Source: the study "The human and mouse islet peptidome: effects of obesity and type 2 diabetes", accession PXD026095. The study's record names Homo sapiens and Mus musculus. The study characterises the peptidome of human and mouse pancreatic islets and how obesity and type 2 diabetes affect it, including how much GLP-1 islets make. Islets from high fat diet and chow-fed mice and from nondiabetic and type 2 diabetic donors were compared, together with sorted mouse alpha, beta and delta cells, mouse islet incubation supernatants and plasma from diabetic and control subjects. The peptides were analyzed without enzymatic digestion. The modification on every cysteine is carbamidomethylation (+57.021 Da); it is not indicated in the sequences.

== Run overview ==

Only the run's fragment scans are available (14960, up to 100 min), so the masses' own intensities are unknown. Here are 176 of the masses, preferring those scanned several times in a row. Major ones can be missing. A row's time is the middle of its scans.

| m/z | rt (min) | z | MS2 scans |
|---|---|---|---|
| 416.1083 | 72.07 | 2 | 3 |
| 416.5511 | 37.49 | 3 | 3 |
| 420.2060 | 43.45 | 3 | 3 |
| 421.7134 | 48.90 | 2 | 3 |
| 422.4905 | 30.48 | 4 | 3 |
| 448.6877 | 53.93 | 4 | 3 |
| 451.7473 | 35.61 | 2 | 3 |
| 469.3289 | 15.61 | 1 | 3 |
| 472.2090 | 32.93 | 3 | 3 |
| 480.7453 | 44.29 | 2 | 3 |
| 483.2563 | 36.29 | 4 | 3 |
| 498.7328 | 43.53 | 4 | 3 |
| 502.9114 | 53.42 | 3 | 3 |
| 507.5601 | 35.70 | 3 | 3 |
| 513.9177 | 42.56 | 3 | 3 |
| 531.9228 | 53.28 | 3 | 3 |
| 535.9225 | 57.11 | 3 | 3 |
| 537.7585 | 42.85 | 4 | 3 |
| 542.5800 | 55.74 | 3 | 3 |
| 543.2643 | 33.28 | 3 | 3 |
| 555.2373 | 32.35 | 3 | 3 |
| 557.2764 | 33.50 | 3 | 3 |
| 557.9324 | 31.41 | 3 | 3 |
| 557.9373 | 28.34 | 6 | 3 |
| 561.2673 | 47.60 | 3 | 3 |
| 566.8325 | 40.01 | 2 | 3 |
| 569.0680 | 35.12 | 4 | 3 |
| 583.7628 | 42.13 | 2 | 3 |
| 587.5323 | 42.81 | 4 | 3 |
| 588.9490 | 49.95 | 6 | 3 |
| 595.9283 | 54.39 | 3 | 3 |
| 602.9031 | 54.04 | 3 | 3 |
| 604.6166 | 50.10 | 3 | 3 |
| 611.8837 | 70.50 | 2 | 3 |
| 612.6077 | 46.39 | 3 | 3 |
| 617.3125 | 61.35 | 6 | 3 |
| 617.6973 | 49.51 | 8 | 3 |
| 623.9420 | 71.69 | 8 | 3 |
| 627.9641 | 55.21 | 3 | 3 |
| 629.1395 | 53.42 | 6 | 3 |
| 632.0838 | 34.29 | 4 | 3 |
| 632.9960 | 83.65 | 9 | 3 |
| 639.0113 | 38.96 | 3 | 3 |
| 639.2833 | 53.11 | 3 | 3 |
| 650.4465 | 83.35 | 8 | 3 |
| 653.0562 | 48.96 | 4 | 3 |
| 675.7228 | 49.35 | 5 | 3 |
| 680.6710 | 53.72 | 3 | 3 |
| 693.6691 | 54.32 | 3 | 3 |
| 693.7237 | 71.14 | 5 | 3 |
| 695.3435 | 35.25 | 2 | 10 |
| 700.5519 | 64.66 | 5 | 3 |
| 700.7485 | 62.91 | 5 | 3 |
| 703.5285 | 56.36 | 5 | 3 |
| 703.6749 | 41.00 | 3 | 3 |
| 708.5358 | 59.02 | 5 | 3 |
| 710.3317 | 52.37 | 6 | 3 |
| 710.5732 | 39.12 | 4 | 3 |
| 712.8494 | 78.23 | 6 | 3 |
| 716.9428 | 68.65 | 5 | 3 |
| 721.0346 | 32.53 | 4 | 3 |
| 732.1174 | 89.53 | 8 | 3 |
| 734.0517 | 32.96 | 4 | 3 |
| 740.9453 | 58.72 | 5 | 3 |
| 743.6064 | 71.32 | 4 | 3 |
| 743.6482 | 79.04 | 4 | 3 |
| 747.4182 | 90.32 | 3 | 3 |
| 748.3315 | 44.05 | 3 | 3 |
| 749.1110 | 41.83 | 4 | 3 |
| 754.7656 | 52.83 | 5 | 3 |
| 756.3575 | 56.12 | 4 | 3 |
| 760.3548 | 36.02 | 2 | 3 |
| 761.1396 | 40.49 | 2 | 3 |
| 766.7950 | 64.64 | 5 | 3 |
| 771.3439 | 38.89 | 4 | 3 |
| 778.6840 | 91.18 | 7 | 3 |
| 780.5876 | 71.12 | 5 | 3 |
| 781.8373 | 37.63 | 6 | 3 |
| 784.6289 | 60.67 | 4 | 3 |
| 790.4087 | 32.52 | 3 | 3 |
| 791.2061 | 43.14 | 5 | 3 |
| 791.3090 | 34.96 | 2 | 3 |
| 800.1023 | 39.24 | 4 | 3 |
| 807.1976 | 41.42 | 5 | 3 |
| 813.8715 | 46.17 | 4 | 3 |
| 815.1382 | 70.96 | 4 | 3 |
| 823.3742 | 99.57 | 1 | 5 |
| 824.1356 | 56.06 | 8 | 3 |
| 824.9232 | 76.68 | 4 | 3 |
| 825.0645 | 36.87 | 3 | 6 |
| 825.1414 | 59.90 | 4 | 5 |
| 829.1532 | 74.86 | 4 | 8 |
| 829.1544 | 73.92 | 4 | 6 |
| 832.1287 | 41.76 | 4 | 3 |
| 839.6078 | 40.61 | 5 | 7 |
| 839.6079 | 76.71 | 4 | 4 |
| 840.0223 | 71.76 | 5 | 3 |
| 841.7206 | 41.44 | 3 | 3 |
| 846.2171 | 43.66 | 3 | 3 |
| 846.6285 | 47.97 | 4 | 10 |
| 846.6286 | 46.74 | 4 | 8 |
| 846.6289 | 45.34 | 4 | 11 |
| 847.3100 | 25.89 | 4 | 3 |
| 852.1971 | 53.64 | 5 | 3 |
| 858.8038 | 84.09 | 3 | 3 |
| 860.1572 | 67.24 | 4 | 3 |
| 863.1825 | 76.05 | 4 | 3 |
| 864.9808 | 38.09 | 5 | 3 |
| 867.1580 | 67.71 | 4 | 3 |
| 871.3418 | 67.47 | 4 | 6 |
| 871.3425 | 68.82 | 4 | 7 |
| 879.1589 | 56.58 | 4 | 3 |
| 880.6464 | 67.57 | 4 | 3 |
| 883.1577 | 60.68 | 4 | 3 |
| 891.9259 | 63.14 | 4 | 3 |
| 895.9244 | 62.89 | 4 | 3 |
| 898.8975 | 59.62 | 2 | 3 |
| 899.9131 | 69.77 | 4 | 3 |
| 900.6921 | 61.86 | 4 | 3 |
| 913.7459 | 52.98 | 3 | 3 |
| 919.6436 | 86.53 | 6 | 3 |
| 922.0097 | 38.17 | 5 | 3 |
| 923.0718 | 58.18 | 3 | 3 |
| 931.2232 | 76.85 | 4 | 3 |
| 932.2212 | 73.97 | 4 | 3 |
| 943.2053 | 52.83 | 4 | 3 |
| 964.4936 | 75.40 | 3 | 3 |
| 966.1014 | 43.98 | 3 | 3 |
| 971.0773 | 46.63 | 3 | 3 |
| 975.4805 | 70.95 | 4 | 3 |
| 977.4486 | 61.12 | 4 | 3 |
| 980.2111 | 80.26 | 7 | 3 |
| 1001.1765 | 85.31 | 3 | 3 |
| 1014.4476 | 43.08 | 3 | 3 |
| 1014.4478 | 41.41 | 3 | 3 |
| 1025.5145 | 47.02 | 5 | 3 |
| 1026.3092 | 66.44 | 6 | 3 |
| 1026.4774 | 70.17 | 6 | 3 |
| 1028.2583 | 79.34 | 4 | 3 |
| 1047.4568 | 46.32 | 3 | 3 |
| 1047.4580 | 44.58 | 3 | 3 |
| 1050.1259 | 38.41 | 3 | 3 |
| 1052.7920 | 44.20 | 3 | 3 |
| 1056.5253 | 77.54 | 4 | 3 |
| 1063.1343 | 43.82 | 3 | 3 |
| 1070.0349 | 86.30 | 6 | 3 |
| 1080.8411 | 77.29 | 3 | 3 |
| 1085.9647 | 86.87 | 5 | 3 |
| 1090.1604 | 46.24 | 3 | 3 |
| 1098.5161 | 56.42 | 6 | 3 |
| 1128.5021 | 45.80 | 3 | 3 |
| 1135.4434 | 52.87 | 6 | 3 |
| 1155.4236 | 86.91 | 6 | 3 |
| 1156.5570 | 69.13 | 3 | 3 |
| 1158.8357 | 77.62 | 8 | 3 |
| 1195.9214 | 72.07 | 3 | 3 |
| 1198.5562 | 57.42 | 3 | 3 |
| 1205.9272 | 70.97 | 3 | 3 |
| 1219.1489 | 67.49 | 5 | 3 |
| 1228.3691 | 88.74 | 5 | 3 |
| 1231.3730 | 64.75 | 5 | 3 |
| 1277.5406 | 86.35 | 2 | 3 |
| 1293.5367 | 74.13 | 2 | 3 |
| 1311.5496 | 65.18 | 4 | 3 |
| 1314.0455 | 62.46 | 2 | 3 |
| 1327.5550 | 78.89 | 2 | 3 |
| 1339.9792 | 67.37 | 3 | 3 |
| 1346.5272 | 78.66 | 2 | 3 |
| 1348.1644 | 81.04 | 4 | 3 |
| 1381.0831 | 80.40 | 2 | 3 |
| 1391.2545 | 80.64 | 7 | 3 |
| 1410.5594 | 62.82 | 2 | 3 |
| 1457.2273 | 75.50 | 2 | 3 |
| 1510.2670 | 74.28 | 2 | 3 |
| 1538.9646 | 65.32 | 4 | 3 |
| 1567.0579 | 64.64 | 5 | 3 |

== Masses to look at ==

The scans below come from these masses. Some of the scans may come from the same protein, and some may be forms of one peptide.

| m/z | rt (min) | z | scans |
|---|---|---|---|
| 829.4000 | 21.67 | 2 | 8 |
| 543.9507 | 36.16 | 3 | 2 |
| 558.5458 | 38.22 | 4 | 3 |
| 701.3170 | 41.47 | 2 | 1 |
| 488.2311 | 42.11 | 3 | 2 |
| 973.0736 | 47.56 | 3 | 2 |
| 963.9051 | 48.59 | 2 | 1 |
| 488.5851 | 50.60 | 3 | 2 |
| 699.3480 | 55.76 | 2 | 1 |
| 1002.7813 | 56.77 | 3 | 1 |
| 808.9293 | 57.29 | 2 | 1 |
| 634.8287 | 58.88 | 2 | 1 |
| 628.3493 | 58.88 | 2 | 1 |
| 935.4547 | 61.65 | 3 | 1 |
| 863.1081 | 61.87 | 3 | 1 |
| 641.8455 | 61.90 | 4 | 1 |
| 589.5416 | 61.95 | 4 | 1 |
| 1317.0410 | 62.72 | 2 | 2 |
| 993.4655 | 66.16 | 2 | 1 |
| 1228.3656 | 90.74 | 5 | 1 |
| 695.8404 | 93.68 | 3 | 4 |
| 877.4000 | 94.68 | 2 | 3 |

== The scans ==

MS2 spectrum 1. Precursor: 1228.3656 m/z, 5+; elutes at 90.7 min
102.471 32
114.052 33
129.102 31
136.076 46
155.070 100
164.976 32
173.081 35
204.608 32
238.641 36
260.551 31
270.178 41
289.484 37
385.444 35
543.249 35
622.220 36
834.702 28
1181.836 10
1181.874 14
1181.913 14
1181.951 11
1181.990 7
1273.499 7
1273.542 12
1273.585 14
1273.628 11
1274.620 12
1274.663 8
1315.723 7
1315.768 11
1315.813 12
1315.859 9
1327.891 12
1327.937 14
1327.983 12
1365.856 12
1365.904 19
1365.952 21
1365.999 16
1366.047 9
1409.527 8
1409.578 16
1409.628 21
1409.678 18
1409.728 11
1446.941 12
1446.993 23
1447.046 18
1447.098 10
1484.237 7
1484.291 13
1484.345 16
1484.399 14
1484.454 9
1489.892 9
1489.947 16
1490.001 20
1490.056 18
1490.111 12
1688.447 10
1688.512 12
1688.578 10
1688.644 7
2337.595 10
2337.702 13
Candidates: no peptide assigned

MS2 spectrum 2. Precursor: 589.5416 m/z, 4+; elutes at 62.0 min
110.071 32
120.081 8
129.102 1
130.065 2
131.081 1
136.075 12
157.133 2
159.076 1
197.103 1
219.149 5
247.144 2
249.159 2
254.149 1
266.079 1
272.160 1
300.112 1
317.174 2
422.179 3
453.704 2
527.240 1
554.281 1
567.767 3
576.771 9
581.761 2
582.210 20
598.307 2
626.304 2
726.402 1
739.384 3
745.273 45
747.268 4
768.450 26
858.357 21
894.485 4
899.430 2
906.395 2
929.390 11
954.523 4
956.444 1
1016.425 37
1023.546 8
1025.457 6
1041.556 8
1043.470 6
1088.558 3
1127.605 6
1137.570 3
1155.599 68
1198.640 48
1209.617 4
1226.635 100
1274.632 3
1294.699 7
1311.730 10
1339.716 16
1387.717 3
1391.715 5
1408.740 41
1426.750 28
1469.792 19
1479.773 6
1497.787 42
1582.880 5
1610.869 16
Candidates:
#1 RRGILGDWSNAISALYCRCS: 0.99
Peak assignments: 1226.635 b11, 1155.599 b10, 1198.640 a11, 745.273 y5, 1497.787 b14, 1408.740 b13-H2O, 1016.425 y8, 1426.750 b13, 768.450 b7, 858.357 y6, 582.210 y4, 1469.792 a14, 1610.869 b15, 1339.716 b12, 136.075 Imm-Y, 929.390 y7, 1311.730 a12, 1023.546 b9-H2O, 1041.556 b9, 1479.773 b14-H2O, 1127.605 a10, 1582.880 a15, 954.523 b8, 1209.617 b11-NH3, 422.179 y3, 131.081 int(SA-CO), 266.079 y2, 159.076 int(SA), 254.149 int(AIS-H2O), 272.160 int(AIS)

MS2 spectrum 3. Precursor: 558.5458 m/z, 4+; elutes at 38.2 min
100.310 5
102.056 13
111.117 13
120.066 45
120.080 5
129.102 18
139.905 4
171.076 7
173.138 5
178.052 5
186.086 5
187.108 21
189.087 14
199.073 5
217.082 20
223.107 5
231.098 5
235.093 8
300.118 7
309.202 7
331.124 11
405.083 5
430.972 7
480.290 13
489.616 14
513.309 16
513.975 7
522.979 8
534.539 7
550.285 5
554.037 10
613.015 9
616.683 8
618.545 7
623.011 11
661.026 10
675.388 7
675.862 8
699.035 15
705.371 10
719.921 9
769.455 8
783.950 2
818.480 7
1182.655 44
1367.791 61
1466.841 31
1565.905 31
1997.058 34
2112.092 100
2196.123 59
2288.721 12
Candidates:
#1 (pyro)-QKTTTRRIVDGKVVSETNDT: 0.90
Peak assignments: 2112.092 b19, 1367.791 b12, 120.066 y1, 1182.655 b10, 1997.058 b18, 1565.905 b14, 1466.841 b13, 187.108 int(VS), 217.082 y2-H2O, 489.616 b13(3+), 102.056 y1-H2O, 331.124 y3-H2O, 554.037 prec-H2O(4+), 235.093 y2, 675.388 b12-H2O(2+), 223.107 b2-NH3, 231.098 int(ET)

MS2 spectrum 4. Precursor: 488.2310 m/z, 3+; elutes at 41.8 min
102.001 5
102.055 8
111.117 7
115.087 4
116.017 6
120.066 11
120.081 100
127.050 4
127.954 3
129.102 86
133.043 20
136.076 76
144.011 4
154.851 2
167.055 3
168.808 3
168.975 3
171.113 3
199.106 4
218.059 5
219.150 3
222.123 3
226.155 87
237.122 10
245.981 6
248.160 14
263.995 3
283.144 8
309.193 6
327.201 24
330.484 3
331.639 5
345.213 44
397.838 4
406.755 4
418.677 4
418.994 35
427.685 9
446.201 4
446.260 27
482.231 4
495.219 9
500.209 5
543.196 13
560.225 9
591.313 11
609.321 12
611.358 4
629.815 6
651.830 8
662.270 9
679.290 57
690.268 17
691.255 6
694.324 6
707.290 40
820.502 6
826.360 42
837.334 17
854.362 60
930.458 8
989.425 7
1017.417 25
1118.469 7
Candidates:
#1 CGERGFFYTPKT: 0.99
Peak assignments: 120.081 Imm-F, 226.155 int(PK), 136.076 Imm-Y, 854.362 b7, 345.213 y3, 826.360 a7, 707.290 b6, 446.260 y4, 1017.417 b8, 327.201 y3-H2O, 133.043 a1, 690.268 b6-NH3, 837.334 b7-NH3, 248.160 y2, 543.196 b5-NH3, 609.321 y5, 120.066 y1, 591.313 y5-H2O, 427.685 b7(2+), 560.225 b5, 102.055 y1-H2O, 651.830 y11(2+), 1118.469 b9, 989.425 a8, 218.059 b2, 500.209 b8-H2O(2+), 199.106 int(TP), 482.231 prec-H2O(3+), 418.677 b7-H2O(2+), 171.113 int(TP-CO)

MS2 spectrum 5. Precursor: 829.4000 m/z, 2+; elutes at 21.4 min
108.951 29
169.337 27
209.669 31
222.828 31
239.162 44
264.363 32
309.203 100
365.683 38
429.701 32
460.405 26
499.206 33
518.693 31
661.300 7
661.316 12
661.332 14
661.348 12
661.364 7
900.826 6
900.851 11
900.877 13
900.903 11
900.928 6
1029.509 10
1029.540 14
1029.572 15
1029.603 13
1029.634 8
Candidates: unknown

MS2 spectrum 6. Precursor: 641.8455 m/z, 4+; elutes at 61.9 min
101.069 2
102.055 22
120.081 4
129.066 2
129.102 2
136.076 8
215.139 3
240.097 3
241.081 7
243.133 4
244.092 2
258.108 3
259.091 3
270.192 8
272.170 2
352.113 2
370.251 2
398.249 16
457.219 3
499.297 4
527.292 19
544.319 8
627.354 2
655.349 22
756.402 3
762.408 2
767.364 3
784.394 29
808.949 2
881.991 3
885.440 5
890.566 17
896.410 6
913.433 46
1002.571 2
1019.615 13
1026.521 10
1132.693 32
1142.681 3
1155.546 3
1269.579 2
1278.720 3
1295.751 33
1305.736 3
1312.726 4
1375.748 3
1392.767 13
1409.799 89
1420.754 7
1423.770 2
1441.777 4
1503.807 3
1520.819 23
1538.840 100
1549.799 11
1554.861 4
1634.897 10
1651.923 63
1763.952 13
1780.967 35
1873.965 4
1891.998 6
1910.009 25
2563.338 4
Candidates:
#1 RLQEQEELENYIEHVLLRRP: 0.99
Peak assignments: 1538.840 y12, 1409.799 y11, 1651.923 y13, 913.433 b7, 1780.967 y14, 1295.751 y10, 1132.693 y9, 784.394 b6, 1910.009 y15, 1520.819 y12-H2O, 655.349 b5, 102.055 Imm-E, 527.292 b4, 890.566 y7, 398.249 b3, 1763.952 y14-NH3, 1019.615 y8, 1392.767 y11-NH3, 1026.521 b8, 1634.897 y13-NH3, 270.192 b2, 136.076 Imm-Y, 241.081 int(EE-H2O), 1891.998 y15-H2O, 896.410 b7-NH3, 885.440 a7, 499.297 a4, 243.133 int(EL), 240.097 int(QE-H2O), 756.402 a6, 259.091 int(EE), 457.219 b7(2+), 767.364 b6-NH3, 1278.720 y10-NH3, 215.139 int(EL-CO), 258.108 int(QE), 272.170 y2, 627.354 a5, 244.092 int(EN), 370.251 a3

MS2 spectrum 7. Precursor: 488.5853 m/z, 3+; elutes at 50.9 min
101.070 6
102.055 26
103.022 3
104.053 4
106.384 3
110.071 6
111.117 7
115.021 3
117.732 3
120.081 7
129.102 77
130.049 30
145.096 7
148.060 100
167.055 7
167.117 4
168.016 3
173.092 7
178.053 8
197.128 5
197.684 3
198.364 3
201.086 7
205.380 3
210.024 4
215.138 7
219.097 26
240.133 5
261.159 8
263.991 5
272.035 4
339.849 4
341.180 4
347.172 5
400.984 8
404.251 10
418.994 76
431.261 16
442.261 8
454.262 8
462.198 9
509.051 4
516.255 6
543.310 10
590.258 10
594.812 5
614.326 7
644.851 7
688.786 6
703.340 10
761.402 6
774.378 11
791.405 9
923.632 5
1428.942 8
Candidates:
#1 SKMDQLAKELTAE: 0.99
Peak assignments: 148.060 y1, 130.049 y1-H2O, 102.055 Imm-E, 219.097 y2, 774.378 b7, 703.340 b6, 590.258 b5, 462.198 b4, 442.261 int(LAKE), 201.086 y2-H2O, 614.326 b11-H2O(2+), 516.255 b9(2+), 101.070 Imm-Q, 761.402 y7, 347.172 b3, 104.053 Imm-M

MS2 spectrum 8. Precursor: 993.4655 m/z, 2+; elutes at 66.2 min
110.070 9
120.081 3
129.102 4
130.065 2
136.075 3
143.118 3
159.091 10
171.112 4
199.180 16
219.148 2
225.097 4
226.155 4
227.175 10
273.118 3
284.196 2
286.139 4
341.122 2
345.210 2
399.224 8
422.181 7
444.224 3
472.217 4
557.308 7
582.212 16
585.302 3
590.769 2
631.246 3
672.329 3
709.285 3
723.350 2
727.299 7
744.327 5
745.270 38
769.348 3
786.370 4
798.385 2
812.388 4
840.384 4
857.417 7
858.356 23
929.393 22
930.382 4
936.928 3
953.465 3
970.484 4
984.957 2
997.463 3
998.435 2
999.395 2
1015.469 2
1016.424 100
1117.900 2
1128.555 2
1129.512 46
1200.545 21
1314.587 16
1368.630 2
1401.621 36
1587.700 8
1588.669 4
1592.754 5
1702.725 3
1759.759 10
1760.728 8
Relative to scan 2, the neutral mass is about 369.22 Da lighter. Shared peaks include scan 2's y3, y4, y5, y6, y7 and y8. Moved by the same mass: that scan's b7 to 399.224 (b4 here), b8 to 585.302 (b5 here), b9 to 672.329 (b6 here), b10 to 786.370 (b7 here), b11 to 857.417 (b8 here).
Candidates:
#1 ILGDWSNAISALYCRCS: 0.99
Peak assignments: 1016.424 y8, 1129.512 y9, 745.270 y5, 1401.621 y12, 858.356 y6, 929.393 y7, 1200.545 y10, 1314.587 y11, 199.180 a2, 582.212 y4, 159.091 Imm-W, 1759.759 y15, 227.175 b2, 1587.700 y13, 399.224 b4, 422.181 y3, 557.308 a5, 857.417 b8, 840.384 b8-NH3, 970.484 b9, 472.217 int(LGDW), 286.139 int(LGD), 786.370 b7, 171.112 int(LG), 136.075 Imm-Y, 143.118 int(LG-CO), 936.928 y16(2+), 585.302 b5, 273.118 int(SNA), 953.465 b9-NH3, 769.348 b7-NH3, 672.329 b6, 1702.725 y14, 1128.555 b11, 999.395 y8-NH3, 984.957 prec-NH3(2+), 284.196 b3

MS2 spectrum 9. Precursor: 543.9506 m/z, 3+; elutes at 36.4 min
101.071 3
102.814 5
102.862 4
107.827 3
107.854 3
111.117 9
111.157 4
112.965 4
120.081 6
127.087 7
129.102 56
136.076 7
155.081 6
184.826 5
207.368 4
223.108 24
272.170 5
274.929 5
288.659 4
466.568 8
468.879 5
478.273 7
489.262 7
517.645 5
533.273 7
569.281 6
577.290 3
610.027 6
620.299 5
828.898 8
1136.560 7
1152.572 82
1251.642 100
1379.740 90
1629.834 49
Candidates: none found

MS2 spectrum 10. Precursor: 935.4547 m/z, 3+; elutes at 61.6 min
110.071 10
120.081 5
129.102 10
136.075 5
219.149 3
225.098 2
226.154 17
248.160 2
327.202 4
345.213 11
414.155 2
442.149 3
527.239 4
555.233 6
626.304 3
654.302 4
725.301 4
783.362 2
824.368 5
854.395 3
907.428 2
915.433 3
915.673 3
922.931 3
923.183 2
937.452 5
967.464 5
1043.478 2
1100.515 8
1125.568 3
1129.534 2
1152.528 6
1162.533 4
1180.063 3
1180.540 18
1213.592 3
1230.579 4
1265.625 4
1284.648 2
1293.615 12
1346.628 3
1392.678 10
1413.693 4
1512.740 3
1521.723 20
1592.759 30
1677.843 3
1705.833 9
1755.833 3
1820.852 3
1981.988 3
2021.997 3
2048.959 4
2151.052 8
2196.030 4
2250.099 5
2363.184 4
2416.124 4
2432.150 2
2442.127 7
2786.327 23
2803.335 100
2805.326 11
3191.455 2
Against scan 4, the neutral mass is about 1341.67 Da heavier. Recurring here: scan 4's y2 and y3. Moved by the same mass: that scan's b6 to 2048.959 (b18 here), b7 to 2196.030 (b19 here).
Candidates:
#1 CGSHLVEALYLVCGERGFFYTPKT: 0.99
Peak assignments: 345.213 y3, 110.071 Imm-H, 2151.052 y18, 2442.127 b21-H2O, 555.233 b5, 2250.099 y19, 967.464 b9, 120.081 Imm-F, 136.075 Imm-Y, 2048.959 b18, 2363.184 y20, 1230.579 b21(2+), 327.202 y3-H2O, 2196.030 b19, 654.302 b6, 527.239 a5, 442.149 b4, 1180.063 b20(2+), 2021.997 y17, 922.931 b16(2+), 1125.568 y19(2+), 626.304 a6, 1820.852 y15-NH3, 248.160 y2, 1284.648 y11-H2O, 414.155 a4

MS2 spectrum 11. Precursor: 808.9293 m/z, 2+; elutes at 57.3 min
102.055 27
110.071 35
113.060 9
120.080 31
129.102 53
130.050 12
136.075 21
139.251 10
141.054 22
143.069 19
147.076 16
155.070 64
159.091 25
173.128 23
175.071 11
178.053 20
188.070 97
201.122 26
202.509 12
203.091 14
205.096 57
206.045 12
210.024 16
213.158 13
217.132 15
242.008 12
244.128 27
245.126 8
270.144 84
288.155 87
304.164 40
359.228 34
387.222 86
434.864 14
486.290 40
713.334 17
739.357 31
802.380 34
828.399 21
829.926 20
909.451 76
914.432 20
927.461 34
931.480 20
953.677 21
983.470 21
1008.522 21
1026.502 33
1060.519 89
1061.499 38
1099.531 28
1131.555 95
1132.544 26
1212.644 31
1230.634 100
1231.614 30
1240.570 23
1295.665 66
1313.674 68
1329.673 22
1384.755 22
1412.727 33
Candidates:
#1 SSLVVAPRCELTVW: 0.99
Peak assignments: 1230.634 y10, 1131.555 y9, 1060.519 y8, 288.155 b3, 387.222 b4, 270.144 b3-H2O, 1313.674 b12, 1295.665 b12-H2O, 205.096 y1, 304.164 y2, 486.290 b5, 359.228 a4, 1212.644 b11, 102.055 Imm-E, 201.122 int(SL), 159.091 Imm-W, 173.128 int(SL-CO), 147.076 a2, 213.158 int(LV), 175.071 b2

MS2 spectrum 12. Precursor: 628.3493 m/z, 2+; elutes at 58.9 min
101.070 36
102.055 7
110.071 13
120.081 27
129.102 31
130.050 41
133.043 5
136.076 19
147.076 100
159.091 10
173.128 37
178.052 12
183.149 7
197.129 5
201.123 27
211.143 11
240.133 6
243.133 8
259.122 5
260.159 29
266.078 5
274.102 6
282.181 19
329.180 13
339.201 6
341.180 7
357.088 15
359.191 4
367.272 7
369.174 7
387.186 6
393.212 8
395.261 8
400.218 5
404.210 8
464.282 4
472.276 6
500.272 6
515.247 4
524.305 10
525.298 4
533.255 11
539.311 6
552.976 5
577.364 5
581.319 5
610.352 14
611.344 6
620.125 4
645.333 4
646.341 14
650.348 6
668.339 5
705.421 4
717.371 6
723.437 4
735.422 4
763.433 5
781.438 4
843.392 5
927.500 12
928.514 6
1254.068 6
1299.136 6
Candidates:
#1 SLQPLALEGSLQ: 0.99
Peak assignments: 147.076 y1, 130.050 y1-NH3, 173.128 a2, 101.070 Imm-Q, 260.159 y2, 201.123 b2, 282.181 int(PLA), 646.341 y6, 610.352 b6, 329.180 b3, 927.500 y9, 211.143 int(PL), 533.255 y5, 524.305 int(PLALE), 404.210 y4, 243.133 y2-NH3, 395.261 int(PLAL), 102.055 Imm-E, 183.149 int(PL-CO), 387.186 y4-NH3, 539.311 b5, 339.201 int(LQP), 717.371 y7, 274.102 int(EGS), 723.437 b7, 705.421 b7-H2O, 515.247 y5-H2O

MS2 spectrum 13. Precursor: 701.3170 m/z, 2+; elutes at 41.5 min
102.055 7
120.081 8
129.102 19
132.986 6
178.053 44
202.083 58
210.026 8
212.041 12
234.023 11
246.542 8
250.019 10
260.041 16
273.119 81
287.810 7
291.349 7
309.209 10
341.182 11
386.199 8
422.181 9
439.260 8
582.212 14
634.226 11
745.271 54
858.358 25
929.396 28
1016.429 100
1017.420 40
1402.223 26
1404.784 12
Against scan 8, this peptide measures about 584.30 Da lighter. Shared peaks include that scan's y3, y4, y5, y6, y7 and y8. Moved by the same mass: that scan's b8 to 273.119 (b3 here).
Candidates:
#1 SNAISALYCRCS: 0.99
Peak assignments: 1016.429 y8, 273.119 b3, 202.083 b2, 745.271 y5, 929.396 y7, 858.358 y6, 582.212 y4, 422.181 y3, 386.199 b4

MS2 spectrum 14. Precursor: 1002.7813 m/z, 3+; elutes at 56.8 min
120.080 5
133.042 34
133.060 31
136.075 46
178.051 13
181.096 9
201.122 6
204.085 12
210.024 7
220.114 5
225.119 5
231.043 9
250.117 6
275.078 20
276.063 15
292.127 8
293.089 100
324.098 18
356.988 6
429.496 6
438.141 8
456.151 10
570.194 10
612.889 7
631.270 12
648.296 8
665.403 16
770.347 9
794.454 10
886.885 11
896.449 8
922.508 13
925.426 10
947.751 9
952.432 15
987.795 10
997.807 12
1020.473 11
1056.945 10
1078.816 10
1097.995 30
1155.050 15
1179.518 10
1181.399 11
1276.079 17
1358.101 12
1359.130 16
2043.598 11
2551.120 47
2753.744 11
Candidates:
#1 (pyro)-QKRGIVEQCCTSICSLYQLENYCN: 0.90
Peak assignments: 293.089 y2, 136.075 Imm-Y, 133.042 Imm-C(cam), 133.060 y1, 1097.995 b18(2+), 275.078 y2-H2O, 324.098 int(YC), 1276.079 b21(2+), 665.403 b6, 952.432 b16(2+), 276.063 y2-NH3, 922.508 b8, 886.885 b15-H2O(2+), 456.151 y3, 794.454 b7, 570.194 y4, 292.127 int(YQ), 438.141 y3-H2O, 201.122 int(SI)

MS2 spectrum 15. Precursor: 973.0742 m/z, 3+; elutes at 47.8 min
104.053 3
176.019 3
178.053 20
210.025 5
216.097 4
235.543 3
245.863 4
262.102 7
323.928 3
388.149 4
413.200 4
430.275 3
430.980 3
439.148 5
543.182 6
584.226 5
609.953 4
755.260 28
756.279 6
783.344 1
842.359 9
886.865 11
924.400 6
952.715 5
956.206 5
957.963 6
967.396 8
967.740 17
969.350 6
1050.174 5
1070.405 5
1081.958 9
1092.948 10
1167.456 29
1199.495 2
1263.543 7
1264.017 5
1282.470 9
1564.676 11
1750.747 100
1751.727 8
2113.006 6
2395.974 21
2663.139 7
Candidates: no reliable match

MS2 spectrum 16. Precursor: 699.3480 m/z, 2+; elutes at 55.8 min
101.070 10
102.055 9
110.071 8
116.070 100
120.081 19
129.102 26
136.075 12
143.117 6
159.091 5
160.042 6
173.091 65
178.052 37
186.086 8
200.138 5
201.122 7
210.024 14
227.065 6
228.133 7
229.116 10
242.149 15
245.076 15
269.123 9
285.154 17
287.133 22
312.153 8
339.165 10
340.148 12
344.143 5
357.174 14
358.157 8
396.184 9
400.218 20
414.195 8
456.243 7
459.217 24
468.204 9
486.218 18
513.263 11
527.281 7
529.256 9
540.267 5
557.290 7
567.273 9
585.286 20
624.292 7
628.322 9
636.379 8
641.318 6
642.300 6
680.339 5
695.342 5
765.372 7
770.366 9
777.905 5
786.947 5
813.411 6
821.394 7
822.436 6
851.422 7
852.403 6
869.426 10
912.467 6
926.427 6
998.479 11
Candidates:
#1 EDLQVGQVELGGGP: 0.99
Peak assignments: 116.070 y1, 173.091 y2, 287.133 y4, 400.218 y5, 585.286 b5, 486.218 b4, 285.154 int(QVG), 245.076 b2, 242.149 int(LQ), 357.174 int(DLQ), 340.148 b3-H2O, 998.479 b9, 229.116 int(DL), 869.426 b8, 101.070 Imm-Q, 468.204 b4-H2O, 269.123 y4-H2O, 567.273 b5-H2O, 770.366 b7, 102.055 a1, 529.256 y6, 628.322 y7, 414.195 int(GQVE), 186.086 int(GQ), 358.157 b3, 624.292 b6-H2O, 851.422 b8-H2O, 201.122 int(DL-CO), 557.290 a5, 456.243 int(DLQV), 228.133 int(QV), 912.467 y10, 227.065 b2-H2O, 642.300 b6, 813.411 y9, 852.403 b8-NH3, 200.138 int(QV-CO)

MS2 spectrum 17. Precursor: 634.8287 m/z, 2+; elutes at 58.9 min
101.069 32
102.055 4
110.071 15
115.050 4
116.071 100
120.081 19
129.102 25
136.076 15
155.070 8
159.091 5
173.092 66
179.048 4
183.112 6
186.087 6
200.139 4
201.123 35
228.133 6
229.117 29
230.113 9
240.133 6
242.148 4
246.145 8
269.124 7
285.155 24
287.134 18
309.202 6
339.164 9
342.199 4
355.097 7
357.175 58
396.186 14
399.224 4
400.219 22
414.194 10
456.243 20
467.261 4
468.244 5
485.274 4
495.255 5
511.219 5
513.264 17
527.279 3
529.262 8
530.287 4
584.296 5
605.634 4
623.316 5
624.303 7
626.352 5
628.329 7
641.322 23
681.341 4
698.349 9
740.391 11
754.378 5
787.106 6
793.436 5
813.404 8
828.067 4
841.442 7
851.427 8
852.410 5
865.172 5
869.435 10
Compared with scan 16, the neutral mass is about 129.04 Da lighter. Shared peaks include scan 16's y1, y2, y4, y5, y6, y7 and y9. Moved by the same mass: that scan's b3 to 229.117 (b2 here), b4 to 357.175 (b3 here), b5 to 456.243 (b4 here), b6 to 513.264 (b5 here), b7 to 641.322 (b6 here).
Candidates:
#1 DLQVGQVELGGGP: 0.99
Peak assignments: 116.071 y1, 173.092 y2, 357.175 b3, 201.123 a2, 101.069 Imm-Q, 229.117 b2, 285.155 int(QVG), 641.322 b6, 400.219 y5, 456.243 b4, 287.134 y4, 513.264 b5, 740.391 b7, 414.194 int(GQVE), 869.435 b8, 230.113 y3, 339.164 b3-H2O, 851.427 b8-H2O, 529.262 y6, 813.404 y9, 624.303 b6-NH3, 628.329 y7, 269.124 y4-H2O, 841.442 a8, 186.087 int(GQ), 228.133 int(QV), 495.255 b5-H2O, 852.410 b8-NH3, 623.316 b6-H2O, 102.055 Imm-E, 399.224 int(VELG), 342.199 int(VEL), 242.148 int(LQ), 200.139 int(QV-CO), 115.050 int(GG)

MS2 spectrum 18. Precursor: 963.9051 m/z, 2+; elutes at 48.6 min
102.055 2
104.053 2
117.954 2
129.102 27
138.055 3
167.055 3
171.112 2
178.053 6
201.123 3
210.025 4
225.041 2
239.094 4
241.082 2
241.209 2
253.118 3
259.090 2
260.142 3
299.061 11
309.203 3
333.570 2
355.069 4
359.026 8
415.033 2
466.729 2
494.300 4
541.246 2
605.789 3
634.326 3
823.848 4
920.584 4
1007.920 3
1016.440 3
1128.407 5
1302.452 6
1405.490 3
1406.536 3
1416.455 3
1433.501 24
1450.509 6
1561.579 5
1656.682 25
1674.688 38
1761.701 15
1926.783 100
Candidates:
#1 (pyro)-QEEEEDNRDSSMKLSF: 0.90
Peak assignments: 1674.688 b14, 1656.682 b14-H2O, 1433.501 b12, 1761.701 b15, 1302.452 b11, 1128.407 b9, 1561.579 b13, 494.300 y4, 253.118 y2, 102.055 Imm-E, 241.082 b2, 104.053 Imm-M

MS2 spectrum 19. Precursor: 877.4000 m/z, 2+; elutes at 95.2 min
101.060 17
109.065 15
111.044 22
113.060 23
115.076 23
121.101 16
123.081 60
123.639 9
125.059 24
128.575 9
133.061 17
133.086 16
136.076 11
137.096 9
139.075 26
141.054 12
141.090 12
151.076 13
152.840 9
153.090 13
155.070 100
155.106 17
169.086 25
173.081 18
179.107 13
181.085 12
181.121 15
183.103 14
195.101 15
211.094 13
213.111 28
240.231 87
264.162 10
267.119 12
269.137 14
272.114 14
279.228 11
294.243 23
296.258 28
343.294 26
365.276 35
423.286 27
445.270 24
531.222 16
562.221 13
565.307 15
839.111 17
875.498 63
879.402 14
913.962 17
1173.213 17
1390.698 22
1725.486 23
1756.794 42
Candidates: no confident match

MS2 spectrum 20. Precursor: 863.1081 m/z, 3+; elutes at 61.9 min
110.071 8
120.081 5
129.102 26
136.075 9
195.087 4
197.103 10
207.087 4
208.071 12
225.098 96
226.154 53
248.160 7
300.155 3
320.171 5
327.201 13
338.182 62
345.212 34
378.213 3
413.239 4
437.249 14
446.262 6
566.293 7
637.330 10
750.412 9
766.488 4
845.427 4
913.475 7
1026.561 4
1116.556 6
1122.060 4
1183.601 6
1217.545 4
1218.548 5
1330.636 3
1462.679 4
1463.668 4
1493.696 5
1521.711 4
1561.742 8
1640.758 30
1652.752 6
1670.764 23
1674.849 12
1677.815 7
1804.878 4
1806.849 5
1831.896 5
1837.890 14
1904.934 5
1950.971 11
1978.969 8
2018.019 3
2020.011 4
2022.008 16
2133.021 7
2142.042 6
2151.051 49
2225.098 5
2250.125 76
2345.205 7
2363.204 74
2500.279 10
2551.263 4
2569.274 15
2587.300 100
Relative to scan 10, the neutral mass is about 217.04 Da lighter. Recurring here: that scan's y2, y3, y17, y18, y19 and y20. Shifted by that mass: that scan's b9 to 750.412 (b7 here), b18 to 1831.896 (b16 here), b19 to 1978.969 (b17 here).
Candidates:
#1 SHLVEALYLVCGERGFFYTPKT: 0.99
Peak assignments: 2587.300 prec, 225.098 b2, 2250.125 y19, 2363.204 y20, 338.182 b3, 226.154 int(PK), 2151.051 y18, 345.212 y3, 2022.008 y17, 437.249 b4, 1837.890 y15, 327.201 y3-H2O, 1950.971 y16, 637.330 b6, 2500.279 y21, 197.103 a2, 750.412 b7, 136.075 Imm-Y, 1978.969 b17, 1561.742 y13, 110.071 Imm-H, 566.293 b5, 2345.205 y20-H2O, 913.475 b8, 248.160 y2, 446.262 y4, 1116.556 y19-H2O(2+), 2142.042 b18, 320.171 b3-H2O, 1831.896 b16, 2225.098 b19-H2O, 120.081 Imm-F, 1462.679 y12, 1026.561 b9, 413.239 int(LVEA), 207.087 b2-H2O, 300.155 int(VEA)

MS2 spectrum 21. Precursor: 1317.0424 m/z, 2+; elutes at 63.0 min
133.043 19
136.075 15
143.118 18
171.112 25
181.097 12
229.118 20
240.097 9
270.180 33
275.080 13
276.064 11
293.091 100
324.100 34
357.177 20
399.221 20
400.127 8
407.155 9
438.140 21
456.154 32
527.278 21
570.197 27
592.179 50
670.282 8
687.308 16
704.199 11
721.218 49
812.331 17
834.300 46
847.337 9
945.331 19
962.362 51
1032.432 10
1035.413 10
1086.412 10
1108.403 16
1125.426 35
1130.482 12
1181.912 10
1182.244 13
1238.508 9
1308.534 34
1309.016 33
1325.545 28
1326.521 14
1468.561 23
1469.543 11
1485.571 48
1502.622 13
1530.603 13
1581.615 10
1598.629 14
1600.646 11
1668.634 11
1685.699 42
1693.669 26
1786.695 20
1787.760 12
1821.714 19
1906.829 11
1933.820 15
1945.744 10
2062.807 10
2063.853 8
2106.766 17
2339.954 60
Candidates: none found

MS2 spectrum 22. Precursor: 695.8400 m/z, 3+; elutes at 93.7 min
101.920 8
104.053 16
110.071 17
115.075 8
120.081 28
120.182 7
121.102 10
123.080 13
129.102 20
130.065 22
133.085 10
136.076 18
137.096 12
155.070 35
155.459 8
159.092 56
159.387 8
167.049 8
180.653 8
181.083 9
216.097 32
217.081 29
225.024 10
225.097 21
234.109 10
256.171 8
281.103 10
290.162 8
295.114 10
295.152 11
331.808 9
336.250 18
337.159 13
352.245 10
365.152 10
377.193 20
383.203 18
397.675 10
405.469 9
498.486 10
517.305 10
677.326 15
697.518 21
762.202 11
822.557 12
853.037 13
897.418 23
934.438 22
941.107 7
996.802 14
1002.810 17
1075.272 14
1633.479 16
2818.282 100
Candidates: none found

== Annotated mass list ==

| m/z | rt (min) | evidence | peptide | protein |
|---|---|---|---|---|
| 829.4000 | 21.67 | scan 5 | unknown | - |
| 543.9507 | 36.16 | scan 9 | unknown | - |
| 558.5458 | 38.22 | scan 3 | (pyro)-QKTTTRRIVDGKVVSETNDT | KRT18 (or a close relative) |
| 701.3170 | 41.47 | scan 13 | SNAISALYCRCS | SYCN |
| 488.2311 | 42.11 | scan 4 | CGERGFFYTPKT | INS (or a close relative) |
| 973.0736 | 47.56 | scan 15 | unknown | - |
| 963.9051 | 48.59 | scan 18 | (pyro)-QEEEEDNRDSSMKLSF | CHGA |
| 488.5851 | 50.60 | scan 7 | SKMDQLAKELTAE | CHGA |
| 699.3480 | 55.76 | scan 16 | EDLQVGQVELGGGP | INS |
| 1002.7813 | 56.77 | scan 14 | (pyro)-QKRGIVEQCCTSICSLYQLENYCN | INS |
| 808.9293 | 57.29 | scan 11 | SSLVVAPRCELTVW | SYCN |
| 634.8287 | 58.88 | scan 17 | DLQVGQVELGGGP | INS |
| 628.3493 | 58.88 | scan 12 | SLQPLALEGSLQ | INS |
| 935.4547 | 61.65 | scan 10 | CGSHLVEALYLVCGERGFFYTPKT | INS (or a close relative) |
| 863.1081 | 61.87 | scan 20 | SHLVEALYLVCGERGFFYTPKT | INS (or a close relative) |
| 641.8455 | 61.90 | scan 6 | RLQEQEELENYIEHVLLRRP | VGF |
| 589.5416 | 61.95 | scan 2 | RRGILGDWSNAISALYCRCS | SYCN |
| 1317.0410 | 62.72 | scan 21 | unknown | - |
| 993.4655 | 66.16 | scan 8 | ILGDWSNAISALYCRCS | SYCN |
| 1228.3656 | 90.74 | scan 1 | unknown | - |
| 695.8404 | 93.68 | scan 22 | unknown | - |
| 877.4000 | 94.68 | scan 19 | unknown | - |

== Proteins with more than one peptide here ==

- Scans 2, 8, 11 and 13: 4 peptides of Syncollin (SYCN, Q0VAF6, Homo sapiens). These scans cover residues 78-91 and 115-134 of its 134 residues.
- Scans 4, 10, 12, 14, 16, 17 and 20: 7 peptides of Insulin (INS, P01308, Homo sapiens). These scans cover residues 31-54, 59-72 and 76-110 of its 110 residues. 3 of the peptides could also come from a close relative.
- Scans 7 and 18: 2 peptides of Chromogranin-A (CHGA, P10645, Homo sapiens). These scans cover residues 343-355 and 361-376 of its 457 residues.